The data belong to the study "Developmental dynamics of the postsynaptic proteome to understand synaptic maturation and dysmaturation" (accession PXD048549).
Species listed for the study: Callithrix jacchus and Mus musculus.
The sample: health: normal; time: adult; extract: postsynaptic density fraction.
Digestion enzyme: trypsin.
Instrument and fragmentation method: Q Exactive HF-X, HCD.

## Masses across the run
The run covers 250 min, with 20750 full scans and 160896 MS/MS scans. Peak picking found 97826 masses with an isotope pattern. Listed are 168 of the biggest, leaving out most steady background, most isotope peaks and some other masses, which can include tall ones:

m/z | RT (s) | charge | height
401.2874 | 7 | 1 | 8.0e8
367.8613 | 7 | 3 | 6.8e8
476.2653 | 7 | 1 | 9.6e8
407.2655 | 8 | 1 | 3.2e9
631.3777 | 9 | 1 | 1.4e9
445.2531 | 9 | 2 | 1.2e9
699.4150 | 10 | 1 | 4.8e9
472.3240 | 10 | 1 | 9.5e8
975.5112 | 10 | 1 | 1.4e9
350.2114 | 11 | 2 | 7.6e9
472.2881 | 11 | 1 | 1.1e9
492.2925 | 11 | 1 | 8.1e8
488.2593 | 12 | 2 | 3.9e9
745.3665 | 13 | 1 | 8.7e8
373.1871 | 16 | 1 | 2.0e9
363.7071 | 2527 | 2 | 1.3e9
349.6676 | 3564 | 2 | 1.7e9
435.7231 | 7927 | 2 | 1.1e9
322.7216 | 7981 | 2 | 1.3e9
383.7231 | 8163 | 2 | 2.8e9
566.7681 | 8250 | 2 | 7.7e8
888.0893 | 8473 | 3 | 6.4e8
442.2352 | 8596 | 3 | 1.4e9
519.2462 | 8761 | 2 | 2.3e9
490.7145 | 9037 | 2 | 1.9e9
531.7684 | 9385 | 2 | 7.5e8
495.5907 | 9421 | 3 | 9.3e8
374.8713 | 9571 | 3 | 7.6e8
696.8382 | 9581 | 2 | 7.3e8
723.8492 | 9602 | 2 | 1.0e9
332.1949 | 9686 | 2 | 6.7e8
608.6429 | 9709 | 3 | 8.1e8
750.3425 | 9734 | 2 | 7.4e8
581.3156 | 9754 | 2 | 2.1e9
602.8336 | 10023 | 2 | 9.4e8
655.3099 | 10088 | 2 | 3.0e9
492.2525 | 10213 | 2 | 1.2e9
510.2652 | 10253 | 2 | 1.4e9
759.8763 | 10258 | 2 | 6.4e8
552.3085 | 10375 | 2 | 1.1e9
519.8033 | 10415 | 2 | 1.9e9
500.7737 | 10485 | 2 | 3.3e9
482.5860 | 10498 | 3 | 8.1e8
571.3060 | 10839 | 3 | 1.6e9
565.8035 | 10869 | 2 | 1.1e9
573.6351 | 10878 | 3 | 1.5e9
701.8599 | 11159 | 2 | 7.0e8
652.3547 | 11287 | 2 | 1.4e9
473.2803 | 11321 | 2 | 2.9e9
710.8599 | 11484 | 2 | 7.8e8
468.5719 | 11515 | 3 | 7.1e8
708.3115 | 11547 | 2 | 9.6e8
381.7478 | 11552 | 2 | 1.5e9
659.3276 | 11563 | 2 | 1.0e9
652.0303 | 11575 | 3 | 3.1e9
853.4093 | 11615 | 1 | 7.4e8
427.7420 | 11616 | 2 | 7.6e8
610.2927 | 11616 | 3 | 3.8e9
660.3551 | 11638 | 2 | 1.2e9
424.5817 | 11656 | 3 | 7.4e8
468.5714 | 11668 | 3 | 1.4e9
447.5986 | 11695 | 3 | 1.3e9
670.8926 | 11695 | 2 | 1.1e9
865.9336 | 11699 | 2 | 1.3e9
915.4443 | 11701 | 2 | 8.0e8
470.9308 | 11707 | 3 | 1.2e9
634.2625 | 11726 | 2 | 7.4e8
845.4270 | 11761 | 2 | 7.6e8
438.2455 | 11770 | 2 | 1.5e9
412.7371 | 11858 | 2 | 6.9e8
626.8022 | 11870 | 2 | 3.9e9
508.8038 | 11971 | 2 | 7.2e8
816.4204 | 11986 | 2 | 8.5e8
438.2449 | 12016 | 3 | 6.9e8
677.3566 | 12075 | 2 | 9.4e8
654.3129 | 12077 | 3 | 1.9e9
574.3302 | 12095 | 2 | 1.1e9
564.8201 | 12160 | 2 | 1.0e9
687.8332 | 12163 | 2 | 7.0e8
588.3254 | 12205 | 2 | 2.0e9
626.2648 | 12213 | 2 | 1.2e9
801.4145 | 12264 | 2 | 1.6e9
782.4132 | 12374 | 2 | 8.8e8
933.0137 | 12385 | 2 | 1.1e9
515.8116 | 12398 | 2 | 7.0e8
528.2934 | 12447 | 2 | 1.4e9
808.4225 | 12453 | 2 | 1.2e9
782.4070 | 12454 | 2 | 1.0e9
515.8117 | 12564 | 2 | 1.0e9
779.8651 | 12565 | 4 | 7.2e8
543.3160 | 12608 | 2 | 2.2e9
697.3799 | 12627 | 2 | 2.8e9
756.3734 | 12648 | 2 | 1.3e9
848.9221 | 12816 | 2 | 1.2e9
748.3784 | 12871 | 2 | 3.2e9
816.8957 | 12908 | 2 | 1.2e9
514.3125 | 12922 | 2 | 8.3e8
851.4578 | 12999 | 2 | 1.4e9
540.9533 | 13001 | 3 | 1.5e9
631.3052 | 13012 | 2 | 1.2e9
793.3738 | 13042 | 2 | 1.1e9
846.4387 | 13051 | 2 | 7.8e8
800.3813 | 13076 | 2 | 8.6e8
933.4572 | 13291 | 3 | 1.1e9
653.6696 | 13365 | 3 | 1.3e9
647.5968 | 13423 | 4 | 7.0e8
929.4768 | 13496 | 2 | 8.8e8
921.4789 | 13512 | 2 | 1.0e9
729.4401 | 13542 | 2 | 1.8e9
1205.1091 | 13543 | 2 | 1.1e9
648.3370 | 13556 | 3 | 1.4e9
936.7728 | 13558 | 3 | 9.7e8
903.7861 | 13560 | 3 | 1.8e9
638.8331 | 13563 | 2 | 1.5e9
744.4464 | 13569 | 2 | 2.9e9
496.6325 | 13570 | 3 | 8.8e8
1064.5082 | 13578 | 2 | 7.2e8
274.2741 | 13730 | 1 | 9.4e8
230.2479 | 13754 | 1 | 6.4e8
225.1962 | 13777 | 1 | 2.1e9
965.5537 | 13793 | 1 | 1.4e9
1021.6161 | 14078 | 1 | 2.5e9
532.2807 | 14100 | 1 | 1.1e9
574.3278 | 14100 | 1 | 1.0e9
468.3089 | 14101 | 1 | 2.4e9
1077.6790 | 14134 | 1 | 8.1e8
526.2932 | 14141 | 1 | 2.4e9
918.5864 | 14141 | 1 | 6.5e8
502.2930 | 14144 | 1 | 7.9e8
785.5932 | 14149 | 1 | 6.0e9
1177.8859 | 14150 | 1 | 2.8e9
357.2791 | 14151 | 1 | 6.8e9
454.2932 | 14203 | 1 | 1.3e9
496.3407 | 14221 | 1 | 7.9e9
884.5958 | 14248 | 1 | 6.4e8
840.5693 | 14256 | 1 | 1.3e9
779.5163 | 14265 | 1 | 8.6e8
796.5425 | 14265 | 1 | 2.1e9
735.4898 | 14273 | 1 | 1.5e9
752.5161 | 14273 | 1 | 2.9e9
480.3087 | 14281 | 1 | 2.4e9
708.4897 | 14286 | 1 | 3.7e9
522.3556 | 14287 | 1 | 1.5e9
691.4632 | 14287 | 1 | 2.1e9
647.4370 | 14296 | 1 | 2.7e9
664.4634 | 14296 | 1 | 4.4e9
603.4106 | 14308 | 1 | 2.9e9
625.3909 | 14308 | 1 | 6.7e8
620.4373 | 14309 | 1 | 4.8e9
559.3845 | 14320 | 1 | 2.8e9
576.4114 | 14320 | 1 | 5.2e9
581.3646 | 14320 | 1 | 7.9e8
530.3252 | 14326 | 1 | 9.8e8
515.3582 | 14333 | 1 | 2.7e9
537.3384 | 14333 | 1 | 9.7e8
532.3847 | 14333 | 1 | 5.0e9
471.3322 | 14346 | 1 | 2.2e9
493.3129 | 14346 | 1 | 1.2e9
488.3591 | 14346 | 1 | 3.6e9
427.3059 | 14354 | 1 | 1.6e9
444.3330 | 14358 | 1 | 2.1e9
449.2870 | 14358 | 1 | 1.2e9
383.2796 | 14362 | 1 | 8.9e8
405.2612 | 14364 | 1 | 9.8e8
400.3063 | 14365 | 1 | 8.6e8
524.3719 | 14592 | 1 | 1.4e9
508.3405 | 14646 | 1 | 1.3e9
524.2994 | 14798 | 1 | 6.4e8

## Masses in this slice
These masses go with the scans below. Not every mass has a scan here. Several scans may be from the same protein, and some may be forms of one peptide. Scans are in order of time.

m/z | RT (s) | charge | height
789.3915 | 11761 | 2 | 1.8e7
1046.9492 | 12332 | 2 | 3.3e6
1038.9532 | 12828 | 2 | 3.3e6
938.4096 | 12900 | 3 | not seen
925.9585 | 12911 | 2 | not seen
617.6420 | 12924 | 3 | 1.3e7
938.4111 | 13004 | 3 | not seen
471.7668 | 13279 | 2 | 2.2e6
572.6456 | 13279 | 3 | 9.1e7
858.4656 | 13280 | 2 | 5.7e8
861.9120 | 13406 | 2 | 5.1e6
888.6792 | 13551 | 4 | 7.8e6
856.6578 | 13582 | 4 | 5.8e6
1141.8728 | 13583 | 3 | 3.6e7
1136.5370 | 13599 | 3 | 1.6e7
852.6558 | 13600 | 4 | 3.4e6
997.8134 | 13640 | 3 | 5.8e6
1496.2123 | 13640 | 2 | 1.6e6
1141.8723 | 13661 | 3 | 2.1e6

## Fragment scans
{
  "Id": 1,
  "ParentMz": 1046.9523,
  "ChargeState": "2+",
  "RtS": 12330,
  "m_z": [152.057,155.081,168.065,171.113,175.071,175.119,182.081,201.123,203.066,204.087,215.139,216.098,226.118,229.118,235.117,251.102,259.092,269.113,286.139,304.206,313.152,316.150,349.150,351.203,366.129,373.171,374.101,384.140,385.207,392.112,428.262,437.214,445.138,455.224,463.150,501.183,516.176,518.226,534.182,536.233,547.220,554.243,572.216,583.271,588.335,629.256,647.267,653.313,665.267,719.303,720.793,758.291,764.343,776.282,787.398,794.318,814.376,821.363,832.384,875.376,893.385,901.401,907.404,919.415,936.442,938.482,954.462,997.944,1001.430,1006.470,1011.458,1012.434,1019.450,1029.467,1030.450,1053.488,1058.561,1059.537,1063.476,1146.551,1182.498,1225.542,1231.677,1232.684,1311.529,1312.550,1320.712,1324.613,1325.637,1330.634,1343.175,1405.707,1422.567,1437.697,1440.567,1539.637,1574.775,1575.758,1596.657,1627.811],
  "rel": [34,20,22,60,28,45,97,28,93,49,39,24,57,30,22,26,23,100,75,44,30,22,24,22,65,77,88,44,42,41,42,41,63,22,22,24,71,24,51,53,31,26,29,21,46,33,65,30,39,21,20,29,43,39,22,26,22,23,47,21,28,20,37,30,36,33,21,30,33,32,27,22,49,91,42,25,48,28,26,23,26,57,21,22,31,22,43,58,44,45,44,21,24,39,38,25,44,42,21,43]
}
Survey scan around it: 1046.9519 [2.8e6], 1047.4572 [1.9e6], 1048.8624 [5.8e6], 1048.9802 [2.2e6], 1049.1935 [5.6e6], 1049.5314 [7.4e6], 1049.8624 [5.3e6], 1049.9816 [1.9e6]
Matched peaks:
182.08: y_1 +Y
269.11: y_2 +S
384.14: y_3 +D
554.24: y_5 +GI
653.31: y_6 +V
392.11: b_3 +EDM[+15.9949]
463.15: b_4 +A
534.18: b_5 +A
647.27: b_6 +L
1182.50: b_10
1311.53: b_11 +E
1440.57: b_12 +E
720.79: b_12++
1539.64: b_13 +V
1596.66: b_14 +G
251.10: y_2-H2O
366.13: y_3-H2O
536.23: y_5-H2O
764.34: y_7-H2O
893.39: y_8-H2O
374.10: b_3-H2O
445.14: b_4-H2O
516.18: b_5-H2O
583.27: b_6-CH4SO
629.26: b_6-H2O
758.29: b_7-H2O
1001.43: b_9-H2O
1422.57: b_12-H2O
286.14: internal-EVG
316.15: internal-IDS
373.17: internal-EKD
385.21: internal-AALE
Potential peptides: {"EDM[+15.9949]AALEKDYEEVGIDSY": "almost certain, 99%"}
From: Tubulin alpha-4A chain (Tuba4a, P68368, Mus musculus)

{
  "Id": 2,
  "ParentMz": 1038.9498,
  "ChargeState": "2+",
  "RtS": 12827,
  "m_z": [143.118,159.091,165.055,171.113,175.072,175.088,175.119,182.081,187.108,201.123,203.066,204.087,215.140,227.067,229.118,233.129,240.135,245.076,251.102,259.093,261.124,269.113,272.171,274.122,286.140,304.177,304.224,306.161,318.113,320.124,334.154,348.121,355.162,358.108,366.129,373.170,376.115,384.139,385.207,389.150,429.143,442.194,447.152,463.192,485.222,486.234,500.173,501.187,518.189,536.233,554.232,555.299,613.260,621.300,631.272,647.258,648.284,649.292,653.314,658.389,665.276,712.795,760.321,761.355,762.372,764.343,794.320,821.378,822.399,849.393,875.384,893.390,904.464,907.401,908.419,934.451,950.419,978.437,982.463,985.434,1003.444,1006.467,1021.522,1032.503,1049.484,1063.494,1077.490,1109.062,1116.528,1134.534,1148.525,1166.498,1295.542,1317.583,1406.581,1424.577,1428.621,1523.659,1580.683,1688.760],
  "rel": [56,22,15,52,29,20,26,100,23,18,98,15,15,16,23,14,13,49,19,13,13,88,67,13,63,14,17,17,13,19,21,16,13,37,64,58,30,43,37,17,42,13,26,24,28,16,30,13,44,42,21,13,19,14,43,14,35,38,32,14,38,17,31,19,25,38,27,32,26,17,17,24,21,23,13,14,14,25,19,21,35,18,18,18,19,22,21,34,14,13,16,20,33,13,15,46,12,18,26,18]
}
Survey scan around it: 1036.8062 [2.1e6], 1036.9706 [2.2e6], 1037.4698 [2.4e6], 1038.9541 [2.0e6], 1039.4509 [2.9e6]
Compared with scan 1, the neutral mass is about 16.00 Da lighter. The peaks in common include scan 1's y_1, y_2, y_3 and y_6. Moved by the same mass: that scan's b_3 to 376.12, b_4 to 447.15, b_5 to 518.19, b_6 to 631.27, b_10 to 1166.50.
Matched peaks:
182.08: y_1 +Y
269.11: y_2 +S
384.14: y_3 +D
653.31: y_6 +VGI
1317.58: y_11
245.08: b_2 +ED
376.12: b_3 +M
447.15: b_4 +A
518.19: b_5 +A
631.27: b_6 +L
760.32: b_7 +E
1003.44: b_9 +KD
1166.50: b_10 +Y
1295.54: b_11 +E
648.28: b_11++
1424.58: b_12 +E
712.80: b_12++
1523.66: b_13 +V
1580.68: b_14 +G
251.10: y_2-H2O
366.13: y_3-H2O
536.23: y_5-H2O
764.34: y_7-H2O
893.39: y_8-H2O
1428.62: y_12-H2O
227.07: b_2-H2O
358.11: b_3-H2O
429.14: b_4-H2O
500.17: b_5-H2O
613.26: b_6-H2O
985.43: b_9-H2O
1406.58: b_12-H2O
348.12: a_3
143.12: internal-GI-CO
171.11: internal-GI
175.07: internal-DS-CO
201.12: internal-EV-CO
203.07: internal-DS
229.12: internal-EV
259.09: internal-EE
274.12: internal-MAA
286.14: internal-EVG
318.11: internal-DMA
355.16: internal-EKD-H2O
373.17: internal-EKD
385.21: internal-AALE
389.15: internal-DMAA
Potential peptides: {"EDMAALEKDYEEVGIDSY": "almost certain, 99%"}
From: Tubulin alpha-4A chain (Tuba4a, P68368, Mus musculus)

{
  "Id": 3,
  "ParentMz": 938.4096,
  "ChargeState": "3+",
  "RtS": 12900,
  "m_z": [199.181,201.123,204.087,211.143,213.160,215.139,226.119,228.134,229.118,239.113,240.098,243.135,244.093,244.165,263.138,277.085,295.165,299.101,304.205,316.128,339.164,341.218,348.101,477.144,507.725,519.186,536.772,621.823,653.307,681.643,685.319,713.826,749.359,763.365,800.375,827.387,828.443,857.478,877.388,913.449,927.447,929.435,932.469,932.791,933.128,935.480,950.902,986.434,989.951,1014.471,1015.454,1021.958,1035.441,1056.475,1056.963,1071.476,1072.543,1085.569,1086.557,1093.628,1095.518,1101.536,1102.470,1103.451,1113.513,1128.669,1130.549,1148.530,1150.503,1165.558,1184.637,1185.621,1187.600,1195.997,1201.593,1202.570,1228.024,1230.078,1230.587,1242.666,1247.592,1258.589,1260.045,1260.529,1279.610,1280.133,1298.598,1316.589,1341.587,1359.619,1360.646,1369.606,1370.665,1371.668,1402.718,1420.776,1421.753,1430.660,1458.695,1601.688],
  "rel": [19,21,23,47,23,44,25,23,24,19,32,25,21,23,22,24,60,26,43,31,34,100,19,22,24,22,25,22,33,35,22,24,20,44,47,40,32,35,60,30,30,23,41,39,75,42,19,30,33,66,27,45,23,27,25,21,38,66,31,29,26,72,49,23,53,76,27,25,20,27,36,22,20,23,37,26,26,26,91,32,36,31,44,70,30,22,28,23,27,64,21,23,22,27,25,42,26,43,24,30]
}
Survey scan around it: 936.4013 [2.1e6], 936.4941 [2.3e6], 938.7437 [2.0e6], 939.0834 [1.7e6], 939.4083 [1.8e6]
Matched peaks:
295.17: y_2 +LY
1341.59: y_23++
877.39: b_7
507.73: b_8++ +H
1113.51: b_9 +V
1298.60: b_11 +GQ
685.32: b_12++ +A
713.83: b_13++ +G
763.37: b_14++ +V
827.39: b_15++ +Q
929.44: b_17++ +M[+15.9949]G
986.43: b_18++ +N
1021.96: b_19++ +A
1102.47: b_20++ +C[+58.0055]
1260.05: b_22++ +WE
1316.59: b_23++ +L
1095.52: b_9-H2O
Potential peptides: {"MREC[+58.0055]ISVHVGQAGVQM[+15.9949]GNAC[+58.0055]WELY": "almost certain, 99%"}
From: Tubulin alpha-4A chain (Tuba4a, P68368, Mus musculus)

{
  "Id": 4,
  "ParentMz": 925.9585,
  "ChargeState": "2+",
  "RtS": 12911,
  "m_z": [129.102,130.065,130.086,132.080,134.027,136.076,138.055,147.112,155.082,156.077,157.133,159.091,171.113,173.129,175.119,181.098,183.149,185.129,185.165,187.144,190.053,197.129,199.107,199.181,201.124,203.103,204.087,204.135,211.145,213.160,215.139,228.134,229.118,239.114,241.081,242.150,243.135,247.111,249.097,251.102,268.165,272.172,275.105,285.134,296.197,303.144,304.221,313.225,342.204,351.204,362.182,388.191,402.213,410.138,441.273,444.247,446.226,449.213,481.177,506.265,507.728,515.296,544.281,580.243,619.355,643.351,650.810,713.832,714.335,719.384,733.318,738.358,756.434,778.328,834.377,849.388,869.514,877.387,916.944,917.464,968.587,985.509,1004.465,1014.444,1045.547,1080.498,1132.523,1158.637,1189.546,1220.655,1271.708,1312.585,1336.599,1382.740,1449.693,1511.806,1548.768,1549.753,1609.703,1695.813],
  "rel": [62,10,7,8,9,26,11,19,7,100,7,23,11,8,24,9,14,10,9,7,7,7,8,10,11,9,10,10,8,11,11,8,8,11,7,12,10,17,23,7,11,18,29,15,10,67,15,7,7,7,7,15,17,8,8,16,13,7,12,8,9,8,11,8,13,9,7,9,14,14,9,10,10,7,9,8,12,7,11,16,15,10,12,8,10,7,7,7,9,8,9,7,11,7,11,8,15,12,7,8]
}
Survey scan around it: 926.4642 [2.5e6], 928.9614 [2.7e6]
Matched peaks:
156.08: y_1 +H
303.14: y_2 +F
402.21: y_3 +V
515.30: y_4 +L
719.38: y_6 +GF
1609.70: y_14
444.25: b_4
733.32: b_6 +QC[+58.0055]
834.38: b_7 +T
1004.47: b_9 +GL
1132.52: b_10 +Q
1189.55: b_11 +G
1336.60: b_12 +F
1449.69: b_13 +L
1548.77: b_14 +V
1695.81: b_15 +F
285.13: y_2-H2O
916.94: precursor-H2O++
Potential peptides: {"KLSDQC[+58.0055]TGLQGFLVFH": "almost certain, 99%"}
From: Tubulin alpha-4A chain (Tuba4a, P68368, Mus musculus)

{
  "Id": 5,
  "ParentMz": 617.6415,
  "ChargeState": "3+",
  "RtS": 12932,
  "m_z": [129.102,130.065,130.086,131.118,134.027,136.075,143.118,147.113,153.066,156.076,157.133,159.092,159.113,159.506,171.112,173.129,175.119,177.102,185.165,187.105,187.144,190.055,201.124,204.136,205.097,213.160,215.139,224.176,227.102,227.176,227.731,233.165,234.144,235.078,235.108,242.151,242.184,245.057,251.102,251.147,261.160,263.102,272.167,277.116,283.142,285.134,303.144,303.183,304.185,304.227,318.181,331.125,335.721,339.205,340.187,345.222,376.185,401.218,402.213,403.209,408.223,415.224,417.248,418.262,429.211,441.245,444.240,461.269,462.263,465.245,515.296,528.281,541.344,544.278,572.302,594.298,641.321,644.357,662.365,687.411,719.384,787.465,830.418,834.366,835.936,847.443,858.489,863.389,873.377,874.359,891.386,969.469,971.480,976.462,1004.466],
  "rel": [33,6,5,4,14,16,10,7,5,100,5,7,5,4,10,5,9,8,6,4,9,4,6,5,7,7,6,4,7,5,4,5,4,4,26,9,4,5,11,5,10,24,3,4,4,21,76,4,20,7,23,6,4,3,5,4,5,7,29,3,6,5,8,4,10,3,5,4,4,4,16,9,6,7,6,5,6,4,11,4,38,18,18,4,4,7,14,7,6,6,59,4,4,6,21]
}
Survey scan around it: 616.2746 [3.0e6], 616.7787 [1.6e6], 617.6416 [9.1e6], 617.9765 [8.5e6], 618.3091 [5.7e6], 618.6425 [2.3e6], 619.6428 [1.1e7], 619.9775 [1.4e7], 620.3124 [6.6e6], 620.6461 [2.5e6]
The same neutral mass as scan 4, in a different charge state and at about the same time. The peaks in common include scan 4's b_4, b_7, b_9, y_1, y_2, y_3, y_4 and y_6.
Matched peaks:
156.08: y_1 +H
303.14: y_2 +F
402.21: y_3 +V
515.30: y_4 +L
662.37: y_5 +F
719.38: y_6 +G
847.44: y_7 +Q
242.18: b_2 +KL
444.24: b_4 +SD
572.30: b_5 +Q
834.37: b_7 +C[+58.0055]T
891.39: b_8 +G
1004.47: b_9 +L
285.13: y_2-H2O
830.42: y_7-NH3
224.18: b_2-H2O
873.38: b_8-H2O
874.36: b_8-NH3
863.39: a_8
143.12: internal-GL-CO
171.11: internal-GL
173.13: internal-LS-CO
177.10: internal-GF-CO
185.17: internal-LV-CO
201.12: internal-LS
205.10: internal-GF
213.16: internal-LV
233.17: internal-FL-CO
242.15: internal-LQ
261.16: internal-FL
318.18: internal-GFL
331.13: internal-SDQ
417.25: internal-GFLV
Potential peptides: {"KLSDQC[+58.0055]TGLQGFLVFH": "almost certain, 99%"}
From: Tubulin alpha-4A chain (Tuba4a, P68368, Mus musculus)

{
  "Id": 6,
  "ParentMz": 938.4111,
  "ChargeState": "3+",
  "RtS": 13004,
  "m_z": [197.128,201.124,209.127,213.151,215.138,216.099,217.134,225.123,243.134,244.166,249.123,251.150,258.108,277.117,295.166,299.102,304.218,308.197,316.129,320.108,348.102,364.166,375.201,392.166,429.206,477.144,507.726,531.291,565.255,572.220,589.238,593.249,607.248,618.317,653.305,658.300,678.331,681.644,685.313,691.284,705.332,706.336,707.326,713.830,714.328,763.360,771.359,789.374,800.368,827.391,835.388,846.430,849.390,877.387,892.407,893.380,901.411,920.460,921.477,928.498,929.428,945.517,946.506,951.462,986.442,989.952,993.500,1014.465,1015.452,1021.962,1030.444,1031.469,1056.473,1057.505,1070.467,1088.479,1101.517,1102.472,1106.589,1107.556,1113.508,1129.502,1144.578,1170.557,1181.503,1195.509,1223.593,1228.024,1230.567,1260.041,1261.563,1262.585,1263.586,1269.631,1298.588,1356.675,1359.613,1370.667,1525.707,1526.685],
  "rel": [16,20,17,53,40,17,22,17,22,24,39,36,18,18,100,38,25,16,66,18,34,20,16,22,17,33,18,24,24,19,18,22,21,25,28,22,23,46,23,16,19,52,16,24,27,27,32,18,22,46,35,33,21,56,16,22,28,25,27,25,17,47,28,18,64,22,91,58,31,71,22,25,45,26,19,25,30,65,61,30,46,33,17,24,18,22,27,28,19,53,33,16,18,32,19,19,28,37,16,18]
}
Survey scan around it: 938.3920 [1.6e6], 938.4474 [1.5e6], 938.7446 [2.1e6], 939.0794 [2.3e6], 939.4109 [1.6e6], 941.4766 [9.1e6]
The same precursor as scan 3, but 2 min later. The peaks in common include scan 3's b_14++, b_15++, b_17++, b_18++, b_19++, b_20++, b_22++ and y_2.
Matched peaks:
295.17: y_2 +LY
691.28: b_5
877.39: b_7 +SV
1014.47: b_8 +H
507.73: b_8++
1113.51: b_9 +V
1170.56: b_10 +G
1298.59: b_11 +Q
685.31: b_12++ +A
713.83: b_13++ +G
1525.71: b_14 +V
763.36: b_14++
827.39: b_15++ +Q
929.43: b_17++ +M[+15.9949]G
986.44: b_18++ +N
1021.96: b_19++ +A
1102.47: b_20++ +C[+58.0055]
1195.51: b_21++ +W
1260.04: b_22++ +E
705.33: b_13-NH3++
892.41: b_16-NH3++
849.39: a_7
477.14: internal-C[+58.0055]WE
714.33: b_13++ isotope
Potential peptides: {"MREC[+58.0055]ISVHVGQAGVQM[+15.9949]GNAC[+58.0055]WELY": "almost certain, 99%"}
From: Tubulin alpha-4A chain (Tuba4a, P68368, Mus musculus)

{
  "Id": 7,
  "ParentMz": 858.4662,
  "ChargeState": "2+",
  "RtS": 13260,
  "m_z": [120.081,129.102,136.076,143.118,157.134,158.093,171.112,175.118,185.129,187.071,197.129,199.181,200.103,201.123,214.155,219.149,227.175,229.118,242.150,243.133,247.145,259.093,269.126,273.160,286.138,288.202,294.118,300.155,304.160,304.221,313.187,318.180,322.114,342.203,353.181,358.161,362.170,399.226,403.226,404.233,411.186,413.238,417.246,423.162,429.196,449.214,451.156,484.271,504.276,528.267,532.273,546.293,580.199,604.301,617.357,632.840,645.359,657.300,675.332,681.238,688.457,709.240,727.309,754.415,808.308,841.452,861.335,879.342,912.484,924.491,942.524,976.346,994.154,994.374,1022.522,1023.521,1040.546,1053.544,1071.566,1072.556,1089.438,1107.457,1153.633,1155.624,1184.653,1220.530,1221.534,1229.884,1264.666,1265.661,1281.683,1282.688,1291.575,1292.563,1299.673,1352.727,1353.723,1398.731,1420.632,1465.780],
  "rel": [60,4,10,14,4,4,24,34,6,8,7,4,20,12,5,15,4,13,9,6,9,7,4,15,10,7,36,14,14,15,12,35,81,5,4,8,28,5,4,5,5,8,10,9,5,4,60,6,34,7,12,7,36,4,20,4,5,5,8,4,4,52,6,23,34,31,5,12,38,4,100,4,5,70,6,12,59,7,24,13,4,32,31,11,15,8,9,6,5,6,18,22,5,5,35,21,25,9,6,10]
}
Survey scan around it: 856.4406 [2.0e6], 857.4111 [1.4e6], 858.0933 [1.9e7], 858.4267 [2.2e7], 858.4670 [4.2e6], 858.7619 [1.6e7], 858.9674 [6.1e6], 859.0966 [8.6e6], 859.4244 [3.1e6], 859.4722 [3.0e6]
Matched peaks:
175.12: y_1 +R
288.20: y_2 +I
942.52: y_8
1398.73: y_12
171.11: b_2 +AV
318.18: b_3 +F
417.25: b_4 +V
532.27: b_5 +D
645.36: b_6 +L
1071.57: b_10
1184.65: b_11 +I
1299.67: b_12 +D
158.09: y_1-NH3
143.12: a_2
504.28: a_5
358.16: internal-DLE
362.17: internal-FVD
120.08: immonium F
Potential peptides: {"AVFVDLEPTVIDEIR": "almost certain, 99%"}
From: Tubulin alpha-4A chain (Tuba4a, P68368, Mus musculus)

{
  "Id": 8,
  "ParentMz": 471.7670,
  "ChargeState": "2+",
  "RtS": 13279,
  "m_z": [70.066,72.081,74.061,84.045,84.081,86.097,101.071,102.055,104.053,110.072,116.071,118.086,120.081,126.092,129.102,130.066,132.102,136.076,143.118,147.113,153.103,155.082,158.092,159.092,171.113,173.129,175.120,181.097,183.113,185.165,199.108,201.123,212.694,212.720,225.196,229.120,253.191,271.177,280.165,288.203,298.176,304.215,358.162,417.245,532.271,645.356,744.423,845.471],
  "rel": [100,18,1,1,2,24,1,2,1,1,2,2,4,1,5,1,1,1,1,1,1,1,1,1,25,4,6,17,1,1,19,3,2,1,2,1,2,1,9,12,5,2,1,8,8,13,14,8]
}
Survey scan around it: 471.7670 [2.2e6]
Against scan 7, the neutral mass is about 773.40 Da lighter. The two peak together, so the shorter may have broken off the longer in the ion source. Shared peaks include scan 7's y_1 and y_2. Shifted by that mass: that scan's b_10 to 298.18 (b_3 here).
Matched peaks:
175.12: y_1 +R
288.20: y_2 +I
417.25: y_3 +E
532.27: y_4 +D
645.36: y_5 +I
744.42: y_6 +V
845.47: y_7 +T
199.11: b_2 +PT
298.18: b_3 +V
158.09: y_1-NH3
271.18: y_2-NH3
181.10: b_2-H2O
280.17: b_3-H2O
171.11: a_2
173.13: internal-TV-CO
183.11: internal-TV-H2O
201.12: internal-TV
229.12: internal-ID
358.16: internal-IDE
70.07: immonium P
72.08: immonium V
74.06: immonium T
84.05: immonium E-H2O
86.10: immonium L/I
102.06: immonium E
Potential peptides: {"PTVIDEIR": "almost certain, 99%"}
From: Tubulin alpha-4A chain (Tuba4a, P68368, Mus musculus)

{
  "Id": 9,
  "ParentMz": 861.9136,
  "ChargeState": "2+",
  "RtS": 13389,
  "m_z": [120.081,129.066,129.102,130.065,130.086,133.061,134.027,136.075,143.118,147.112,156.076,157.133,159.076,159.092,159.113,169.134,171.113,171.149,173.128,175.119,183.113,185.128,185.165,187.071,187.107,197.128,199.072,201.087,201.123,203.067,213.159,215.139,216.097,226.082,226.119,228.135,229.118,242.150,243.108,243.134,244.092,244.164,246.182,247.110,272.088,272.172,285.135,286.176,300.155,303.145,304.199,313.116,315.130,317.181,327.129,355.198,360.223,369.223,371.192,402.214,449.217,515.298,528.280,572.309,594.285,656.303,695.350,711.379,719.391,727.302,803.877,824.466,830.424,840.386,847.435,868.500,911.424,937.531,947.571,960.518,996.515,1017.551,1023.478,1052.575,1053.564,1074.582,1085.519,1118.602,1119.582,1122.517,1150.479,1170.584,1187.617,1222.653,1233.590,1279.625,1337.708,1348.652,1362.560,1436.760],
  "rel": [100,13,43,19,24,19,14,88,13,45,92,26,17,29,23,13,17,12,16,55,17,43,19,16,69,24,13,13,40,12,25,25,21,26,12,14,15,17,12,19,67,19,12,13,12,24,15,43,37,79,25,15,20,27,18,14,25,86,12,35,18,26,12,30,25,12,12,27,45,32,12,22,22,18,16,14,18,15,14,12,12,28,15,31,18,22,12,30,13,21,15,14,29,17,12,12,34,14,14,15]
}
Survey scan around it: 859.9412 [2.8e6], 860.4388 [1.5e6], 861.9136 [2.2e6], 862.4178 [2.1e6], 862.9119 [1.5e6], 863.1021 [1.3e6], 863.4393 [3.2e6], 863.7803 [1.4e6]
Compared with scan 4, this peptide measures about 128.09 Da lighter. The peaks in common include that scan's y_1, y_2, y_3, y_4 and y_6.
Matched peaks:
156.08: y_1 +H
303.15: y_2 +F
402.21: y_3 +V
515.30: y_4 +L
719.39: y_6 +GF
847.44: y_7 +Q
960.52: y_8 +L
1017.55: y_9 +G
1118.60: y_10 +T
1279.63: y_11 +C[+58.0055]
201.12: b_2 +LS
285.14: y_2-H2O
830.42: y_7-NH3
183.11: b_2-H2O
173.13: a_2
120.08: immonium F
Potential peptides: {"LSDQC[+58.0055]TGLQGFLVFH": "almost certain, 99%"}
From: Tubulin alpha-4A chain (Tuba4a, P68368, Mus musculus)

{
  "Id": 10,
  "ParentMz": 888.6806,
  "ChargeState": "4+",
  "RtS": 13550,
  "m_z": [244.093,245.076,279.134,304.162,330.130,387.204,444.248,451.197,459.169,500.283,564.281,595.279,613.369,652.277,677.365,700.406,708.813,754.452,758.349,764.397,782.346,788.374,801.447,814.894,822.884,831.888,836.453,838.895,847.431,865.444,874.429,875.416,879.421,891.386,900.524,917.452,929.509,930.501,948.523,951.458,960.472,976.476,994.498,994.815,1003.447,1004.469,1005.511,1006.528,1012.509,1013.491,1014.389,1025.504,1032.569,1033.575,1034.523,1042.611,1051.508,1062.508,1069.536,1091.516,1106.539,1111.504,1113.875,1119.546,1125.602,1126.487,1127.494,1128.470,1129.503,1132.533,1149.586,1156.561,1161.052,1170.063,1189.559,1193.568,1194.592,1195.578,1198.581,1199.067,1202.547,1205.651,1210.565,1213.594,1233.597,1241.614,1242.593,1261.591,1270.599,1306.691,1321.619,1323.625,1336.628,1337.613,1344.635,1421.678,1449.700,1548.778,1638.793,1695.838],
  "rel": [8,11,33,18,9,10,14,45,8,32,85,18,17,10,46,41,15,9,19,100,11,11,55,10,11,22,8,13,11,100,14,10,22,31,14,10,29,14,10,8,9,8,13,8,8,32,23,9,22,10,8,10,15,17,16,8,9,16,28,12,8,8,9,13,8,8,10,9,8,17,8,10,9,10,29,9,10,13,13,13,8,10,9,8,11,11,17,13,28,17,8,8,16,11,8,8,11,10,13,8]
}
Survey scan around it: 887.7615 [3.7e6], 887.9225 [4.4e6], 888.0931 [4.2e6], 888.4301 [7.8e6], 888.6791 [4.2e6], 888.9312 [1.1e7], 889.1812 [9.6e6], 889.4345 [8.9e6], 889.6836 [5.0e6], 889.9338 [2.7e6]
Against scan 5, this peptide measures about 1700.79 Da heavier. Recurring here: that scan's b_4, b_8 and b_9.
Matched peaks:
304.16: y_2 +ER
451.20: y_3 +M[+15.9949]
564.28: y_4 +L
677.37: y_5 +L
764.40: y_6 +S
865.44: y_7 +T
1012.51: y_8 +F
1069.54: y_9 +G
1156.56: y_10 +S
1213.59: y_11 +G
788.37: y_22+++
444.25: b_4
891.39: b_8
1004.47: b_9 +L
1132.53: b_10 +Q
1189.56: b_11 +G
595.28: b_11++
1336.63: b_12 +F
1449.70: b_13 +L
1548.78: b_14 +V
1695.84: b_15 +F
960.47: b_17++ +HS
1062.51: b_19++ +FG
1119.55: b_21++ +GG
1170.06: b_22++ +T
1198.58: b_23++ +G
1270.60: b_25++ +SG
1034.52: b_30+++
500.28: y_4-CH4SO
613.37: y_5-CH4SO
801.45: y_7-CH4SO
847.43: y_7-H2O
994.50: y_8-H2O
1051.51: y_9-H2O
1149.59: y_11-CH4SO
1195.58: y_11-H2O
951.46: b_17-H2O++
1025.50: b_18-NH3++
1161.05: b_22-H2O++
1261.59: b_25-H2O++
976.48: a_9
244.09: internal-DQ
Potential peptides: {"KLSDQC[+58.0055]TGLQGFLVFHSFGGGTGSGFTSLLM[+15.9949]ER": "almost certain, 99%"}
From: Tubulin alpha-4A chain (Tuba4a, P68368, Mus musculus)

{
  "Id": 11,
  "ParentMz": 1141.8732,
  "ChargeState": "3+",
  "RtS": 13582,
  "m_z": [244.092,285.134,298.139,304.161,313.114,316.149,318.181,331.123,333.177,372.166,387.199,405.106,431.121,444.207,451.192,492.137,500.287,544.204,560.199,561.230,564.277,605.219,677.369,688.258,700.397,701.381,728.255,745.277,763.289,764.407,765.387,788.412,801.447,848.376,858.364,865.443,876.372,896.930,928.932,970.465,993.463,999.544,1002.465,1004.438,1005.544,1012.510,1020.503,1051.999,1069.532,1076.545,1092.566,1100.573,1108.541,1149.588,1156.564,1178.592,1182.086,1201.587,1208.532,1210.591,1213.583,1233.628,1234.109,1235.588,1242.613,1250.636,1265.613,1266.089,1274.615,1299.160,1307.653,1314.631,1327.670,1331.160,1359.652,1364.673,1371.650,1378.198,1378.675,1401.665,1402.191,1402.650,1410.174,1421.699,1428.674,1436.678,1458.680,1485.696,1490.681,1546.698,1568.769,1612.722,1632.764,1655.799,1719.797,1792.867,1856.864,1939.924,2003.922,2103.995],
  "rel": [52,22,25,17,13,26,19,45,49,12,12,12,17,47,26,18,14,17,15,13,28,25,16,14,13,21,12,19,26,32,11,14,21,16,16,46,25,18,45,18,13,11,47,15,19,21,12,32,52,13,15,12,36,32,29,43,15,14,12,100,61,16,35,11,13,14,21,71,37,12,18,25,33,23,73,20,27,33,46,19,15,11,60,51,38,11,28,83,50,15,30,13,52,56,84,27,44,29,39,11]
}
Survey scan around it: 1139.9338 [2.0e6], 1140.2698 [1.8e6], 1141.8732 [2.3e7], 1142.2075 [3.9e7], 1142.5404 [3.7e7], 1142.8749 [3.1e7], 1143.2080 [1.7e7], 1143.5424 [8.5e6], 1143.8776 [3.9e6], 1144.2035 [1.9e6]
Relative to scan 10, this peptide measures about 128.10 Da lighter. Shared peaks include scan 10's y_3, y_4, y_5, y_7, y_8, y_9, y_10 and y_11. Shifted by that mass: that scan's b_4 to 316.15 (b_3 here), b_8 to 763.29 (b_7 here), b_9 to 876.37 (b_8 here), b_10 to 1004.44 (b_9 here), b_12 to 1208.53 (b_11 here).
Matched peaks:
304.16: y_2 +ER
451.19: y_3 +M[+15.9949]
564.28: y_4 +L
677.37: y_5 +L
865.44: y_7 +TS
1012.51: y_8 +F
1069.53: y_9 +G
1156.56: y_10 +S
1213.58: y_11 +G
1314.63: y_12 +T
1371.65: y_13 +G
1428.67: y_14 +G
1485.70: y_15 +G
1632.76: y_16 +F
1719.80: y_17 +S
1856.86: y_18 +H
928.93: y_18++
2003.92: y_19 +F
1002.47: y_19++
1052.00: y_20++ +V
1108.54: y_21++ +L
1210.59: y_23++ +GF
1274.62: y_24++ +Q
1331.16: y_25++ +L
316.15: b_3 +LSD
444.21: b_4 +Q
605.22: b_5 +C[+58.0055]
763.29: b_7 +TG
876.37: b_8 +L
1004.44: b_9 +Q
1208.53: b_11 +GF
387.20: y_3-CH4SO
700.40: y_6-CH4SO
801.45: y_7-CH4SO
1092.57: y_10-CH4SO
1149.59: y_11-CH4SO
1250.64: y_12-CH4SO
1307.65: y_13-CH4SO
1364.67: y_14-CH4SO
1421.70: y_15-CH4SO
1568.77: y_16-CH4SO
1655.80: y_17-CH4SO
1792.87: y_18-CH4SO
896.93: y_18-CH4SO++
1939.92: y_19-CH4SO
970.47: y_19-CH4SO++
993.46: y_19-H2O++
1076.55: y_21-CH4SO++
1178.59: y_23-CH4SO++
1201.59: y_23-H2O++
1242.61: y_24-CH4SO++
1265.61: y_24-H2O++
1299.16: y_25-CH4SO++
298.14: b_3-H2O
688.26: b_6-H2O
745.28: b_7-H2O
858.36: b_8-H2O
848.38: a_8
244.09: internal-DQ
285.13: internal-FH
313.11: internal-SDQ-H2O
318.18: internal-GFL
331.12: internal-SDQ
372.17: internal-FHS
405.11: internal-DQC[+58.0055]
492.14: internal-SDQC[+58.0055]
Potential peptides: {"LSDQC[+58.0055]TGLQGFLVFHSFGGGTGSGFTSLLM[+15.9949]ER": "almost certain, 99%"}
From: Tubulin alpha-4A chain (Tuba4a, P68368, Mus musculus)

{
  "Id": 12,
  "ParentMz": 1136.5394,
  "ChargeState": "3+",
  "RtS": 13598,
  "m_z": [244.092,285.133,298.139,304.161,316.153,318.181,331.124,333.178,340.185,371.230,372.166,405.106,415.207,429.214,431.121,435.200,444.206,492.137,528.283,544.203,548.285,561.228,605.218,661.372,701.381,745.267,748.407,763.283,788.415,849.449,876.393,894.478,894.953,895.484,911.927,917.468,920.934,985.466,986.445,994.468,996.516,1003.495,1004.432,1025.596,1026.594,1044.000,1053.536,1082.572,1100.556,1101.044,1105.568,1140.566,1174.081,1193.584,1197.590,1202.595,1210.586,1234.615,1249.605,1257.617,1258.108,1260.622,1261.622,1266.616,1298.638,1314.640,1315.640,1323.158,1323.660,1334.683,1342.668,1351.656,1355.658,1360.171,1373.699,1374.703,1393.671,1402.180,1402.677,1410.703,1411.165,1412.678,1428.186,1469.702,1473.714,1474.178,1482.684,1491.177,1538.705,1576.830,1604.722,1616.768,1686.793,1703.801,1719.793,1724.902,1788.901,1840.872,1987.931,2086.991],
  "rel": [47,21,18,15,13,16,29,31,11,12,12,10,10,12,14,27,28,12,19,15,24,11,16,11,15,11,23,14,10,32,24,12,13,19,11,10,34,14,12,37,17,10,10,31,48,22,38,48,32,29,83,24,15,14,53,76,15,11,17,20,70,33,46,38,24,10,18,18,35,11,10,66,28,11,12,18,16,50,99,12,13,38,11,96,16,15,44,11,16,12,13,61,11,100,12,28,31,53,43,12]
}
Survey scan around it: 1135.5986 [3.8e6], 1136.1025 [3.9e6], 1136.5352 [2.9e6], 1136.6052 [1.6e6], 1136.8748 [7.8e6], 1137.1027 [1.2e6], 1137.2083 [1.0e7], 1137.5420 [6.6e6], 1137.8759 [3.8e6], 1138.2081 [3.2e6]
Against scan 11, the neutral mass is about 16.00 Da lighter. The peaks in common include scan 11's b_3, b_4, b_5, b_7, b_9 and y_2. Moved by the same mass: that scan's y_3 to 435.20, y_4 to 548.29, y_5 to 661.37, y_7 to 849.45, y_8 to 996.52.
Matched peaks:
304.16: y_2 +ER
435.20: y_3 +M
548.29: y_4 +L
661.37: y_5 +L
748.41: y_6 +S
849.45: y_7 +T
996.52: y_8 +F
1053.54: y_9 +G
1140.57: y_10 +S
1197.59: y_11 +G
1298.64: y_12 +T
1355.66: y_13 +G
1412.68: y_14 +G
1469.70: y_15 +G
1616.77: y_16 +F
1703.80: y_17 +S
1840.87: y_18 +H
920.93: y_18++
1987.93: y_19 +F
994.47: y_19++
2086.99: y_20 +V
1044.00: y_20++
1100.56: y_21++ +L
1174.08: y_22++ +F
1202.60: y_23++ +G
1266.62: y_24++ +Q
1323.16: y_25++ +L
1351.66: y_26++ +G
1402.18: y_27++ +T
1482.68: y_28++ +C[+58.0055]
316.15: b_3 +LSD
444.21: b_4 +Q
605.22: b_5 +C[+58.0055]
763.28: b_7 +TG
1004.43: b_9 +LQ
911.93: y_18-H2O++
985.47: y_19-H2O++
1193.58: y_23-H2O++
1257.62: y_24-H2O++
1258.11: y_24-NH3++
1314.64: y_25-NH3++
1342.67: y_26-H2O++
1393.67: y_27-NH3++
1474.18: y_28-NH3++
298.14: b_3-H2O
1402.68: b_13-H2O
1686.79: b_15-H2O
244.09: internal-DQ
285.13: internal-FH
318.18: internal-GFL
331.12: internal-SDQ
372.17: internal-FHS
405.11: internal-DQC[+58.0055]
492.14: internal-SDQC[+58.0055]
1323.66: y_25++ isotope
Potential peptides: {"LSDQC[+58.0055]TGLQGFLVFHSFGGGTGSGFTSLLMER": "almost certain, 99%"}
From: Tubulin alpha-4A chain (Tuba4a, P68368, Mus musculus)

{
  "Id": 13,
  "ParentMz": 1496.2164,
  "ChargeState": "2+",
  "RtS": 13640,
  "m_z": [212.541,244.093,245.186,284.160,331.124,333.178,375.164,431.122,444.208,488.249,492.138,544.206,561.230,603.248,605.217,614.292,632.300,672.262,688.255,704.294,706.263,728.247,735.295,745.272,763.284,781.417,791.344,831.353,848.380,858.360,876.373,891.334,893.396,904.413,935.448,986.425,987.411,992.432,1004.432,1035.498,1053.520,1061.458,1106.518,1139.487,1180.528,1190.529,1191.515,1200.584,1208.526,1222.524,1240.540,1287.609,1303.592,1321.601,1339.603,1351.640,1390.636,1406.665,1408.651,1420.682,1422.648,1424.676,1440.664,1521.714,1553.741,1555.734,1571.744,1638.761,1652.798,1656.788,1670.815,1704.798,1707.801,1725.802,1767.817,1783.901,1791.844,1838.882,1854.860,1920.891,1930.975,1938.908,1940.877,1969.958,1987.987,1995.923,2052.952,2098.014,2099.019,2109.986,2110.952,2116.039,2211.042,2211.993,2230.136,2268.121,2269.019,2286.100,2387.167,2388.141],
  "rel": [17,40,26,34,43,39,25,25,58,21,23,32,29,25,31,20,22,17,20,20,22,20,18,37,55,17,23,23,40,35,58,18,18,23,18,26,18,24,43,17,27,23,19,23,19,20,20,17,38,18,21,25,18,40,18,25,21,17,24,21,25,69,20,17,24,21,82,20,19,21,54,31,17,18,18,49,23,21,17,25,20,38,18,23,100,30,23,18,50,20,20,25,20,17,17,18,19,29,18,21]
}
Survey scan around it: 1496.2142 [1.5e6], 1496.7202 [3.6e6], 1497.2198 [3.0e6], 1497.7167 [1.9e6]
Relative to scan 12, the neutral mass is about 416.18 Da lighter. Recurring here: that scan's b_4, b_5, b_7 and b_9. Shifted by that mass: scan 12's y_11 to 781.42 (y_8 here), y_15 to 1053.52 (y_12 here), y_16 to 1200.58 (y_13 here), y_17 to 1287.61 (y_14 here), y_18 to 1424.68 (y_15 here).
Matched peaks:
245.19: y_2 +LL
781.42: y_8
1053.52: y_12
1200.58: y_13 +F
1287.61: y_14 +S
1424.68: y_15 +H
1571.74: y_16 +F
1670.82: y_17 +V
1783.90: y_18 +L
1930.98: y_19 +F
1987.99: y_20 +G
2116.04: y_21 +Q
2387.17: y_24 +TGL
444.21: b_4
605.22: b_5 +C[+58.0055]
706.26: b_6 +T
763.28: b_7 +G
876.37: b_8 +L
1004.43: b_9 +Q
1061.46: b_10 +G
1208.53: b_11 +F
1321.60: b_12 +L
1420.68: b_13 +V
1704.80: b_15 +FH
1791.84: b_16 +S
1938.91: b_17 +F
1995.92: b_18 +G
2052.95: b_19 +G
2109.99: b_20 +G
2211.04: b_21 +T
1035.50: y_12-H2O
1406.67: y_15-H2O
1553.74: y_16-H2O
1652.80: y_17-H2O
1969.96: y_20-H2O
2098.01: y_21-H2O
2099.02: y_21-NH3
2268.12: y_23-H2O
688.26: b_6-H2O
745.27: b_7-H2O
858.36: b_8-H2O
986.43: b_9-H2O
987.41: b_9-NH3
1190.53: b_11-H2O
1191.52: b_11-NH3
1303.59: b_12-H2O
1920.89: b_17-H2O
735.30: a_7
848.38: a_8
1180.53: a_11
244.09: internal-DQ
331.12: internal-SDQ
492.14: internal-SDQC[+58.0055]
Potential peptides: {"LSDQC[+58.0055]TGLQGFLVFHSFGGGTGSGFTSLL": "almost certain, 99%"}
From: Tubulin alpha-4A chain (Tuba4a, P68368, Mus musculus)

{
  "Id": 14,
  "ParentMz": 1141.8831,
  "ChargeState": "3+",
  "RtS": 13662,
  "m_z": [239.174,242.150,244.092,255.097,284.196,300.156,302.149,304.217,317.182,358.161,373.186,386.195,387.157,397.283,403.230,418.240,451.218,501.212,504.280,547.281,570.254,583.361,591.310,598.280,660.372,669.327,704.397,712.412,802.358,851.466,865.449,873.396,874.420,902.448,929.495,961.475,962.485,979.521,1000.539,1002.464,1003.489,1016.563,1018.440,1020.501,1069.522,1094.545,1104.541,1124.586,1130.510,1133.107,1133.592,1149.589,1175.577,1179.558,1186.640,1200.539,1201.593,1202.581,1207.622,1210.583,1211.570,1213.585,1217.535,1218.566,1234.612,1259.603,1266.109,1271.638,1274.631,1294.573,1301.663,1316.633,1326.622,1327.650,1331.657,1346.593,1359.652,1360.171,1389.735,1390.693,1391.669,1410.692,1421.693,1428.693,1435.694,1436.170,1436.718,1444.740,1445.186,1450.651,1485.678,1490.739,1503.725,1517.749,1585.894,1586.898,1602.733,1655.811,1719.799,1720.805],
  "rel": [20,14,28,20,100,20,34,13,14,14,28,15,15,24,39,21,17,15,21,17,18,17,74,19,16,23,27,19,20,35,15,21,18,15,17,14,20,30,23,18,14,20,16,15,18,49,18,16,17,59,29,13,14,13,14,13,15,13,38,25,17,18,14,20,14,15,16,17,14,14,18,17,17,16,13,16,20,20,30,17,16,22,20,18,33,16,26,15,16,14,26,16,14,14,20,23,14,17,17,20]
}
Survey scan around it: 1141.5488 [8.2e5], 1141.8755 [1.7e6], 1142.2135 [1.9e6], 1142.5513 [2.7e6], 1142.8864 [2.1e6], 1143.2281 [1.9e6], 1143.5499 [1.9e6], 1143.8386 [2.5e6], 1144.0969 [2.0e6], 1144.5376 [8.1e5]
The same precursor as scan 11. The peaks in common include scan 11's y_9, y_11, y_14, y_15, y_17, y_19++, y_23++ and y_24++.
Matched peaks:
865.45: y_7
1069.52: y_9 +GF
1213.59: y_11 +GS
1428.69: y_14 +GGT
1485.68: y_15 +G
1719.80: y_17 +SF
1002.46: y_19++ +FH
1210.58: y_23++
1274.63: y_24++ +Q
1359.65: y_26++ +GL
1149.59: y_11-CH4SO
1410.69: y_14-H2O
1421.69: y_15-CH4SO
1201.59: y_23-H2O++
1266.11: y_24-NH3++
1720.81: y_17 isotope
Potential peptides: {"LSDQC[+58.0055]TGLQGFLVFHSFGGGTGSGFTSLLM[+15.9949]ER": "highly likely, 90%"}
From: Tubulin alpha-4A chain (Tuba4a, P68368, Mus musculus)

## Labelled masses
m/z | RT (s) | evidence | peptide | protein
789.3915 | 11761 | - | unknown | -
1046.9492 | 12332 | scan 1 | EDM[+15.9949]AALEKDYEEVGIDSY | Tuba4a
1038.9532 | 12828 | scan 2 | EDMAALEKDYEEVGIDSY | Tuba4a
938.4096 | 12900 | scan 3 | MREC[+58.0055]ISVHVGQAGVQM[+15.9949]GNAC[+58.0055]WELY | Tuba4a
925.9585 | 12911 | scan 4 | KLSDQC[+58.0055]TGLQGFLVFH | Tuba4a
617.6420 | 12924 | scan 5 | KLSDQC[+58.0055]TGLQGFLVFH | Tuba4a
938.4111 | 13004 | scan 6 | MREC[+58.0055]ISVHVGQAGVQM[+15.9949]GNAC[+58.0055]WELY | Tuba4a
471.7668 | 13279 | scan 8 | PTVIDEIR | Tuba4a
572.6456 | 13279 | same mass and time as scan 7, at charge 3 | AVFVDLEPTVIDEIR | Tuba4a
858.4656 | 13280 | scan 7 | AVFVDLEPTVIDEIR | Tuba4a
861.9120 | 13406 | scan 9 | LSDQC[+58.0055]TGLQGFLVFH | Tuba4a
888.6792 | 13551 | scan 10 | KLSDQC[+58.0055]TGLQGFLVFHSFGGGTGSGFTSLLM[+15.9949]ER | Tuba4a
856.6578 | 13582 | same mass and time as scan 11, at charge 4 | LSDQC[+58.0055]TGLQGFLVFHSFGGGTGSGFTSLLM[+15.9949]ER | Tuba4a
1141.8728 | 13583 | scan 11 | LSDQC[+58.0055]TGLQGFLVFHSFGGGTGSGFTSLLM[+15.9949]ER | Tuba4a
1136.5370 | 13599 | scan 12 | LSDQC[+58.0055]TGLQGFLVFHSFGGGTGSGFTSLLMER | Tuba4a
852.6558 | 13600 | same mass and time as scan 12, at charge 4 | LSDQC[+58.0055]TGLQGFLVFHSFGGGTGSGFTSLLMER | Tuba4a
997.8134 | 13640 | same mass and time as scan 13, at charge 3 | LSDQC[+58.0055]TGLQGFLVFHSFGGGTGSGFTSLL | Tuba4a
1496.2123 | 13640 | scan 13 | LSDQC[+58.0055]TGLQGFLVFHSFGGGTGSGFTSLL | Tuba4a
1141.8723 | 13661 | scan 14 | LSDQC[+58.0055]TGLQGFLVFHSFGGGTGSGFTSLLM[+15.9949]ER | Tuba4a

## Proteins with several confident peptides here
- Scans 1, 2, 3, 4, 5, 6, 7, 8, 9, 10, 11, 12, 13 and 14: 9 peptides of Tubulin alpha-4A chain (Tuba4a, P68368, Mus musculus). These scans cover residues 1-24, 65-79, 124-156 and 423-440 of its 448 residues.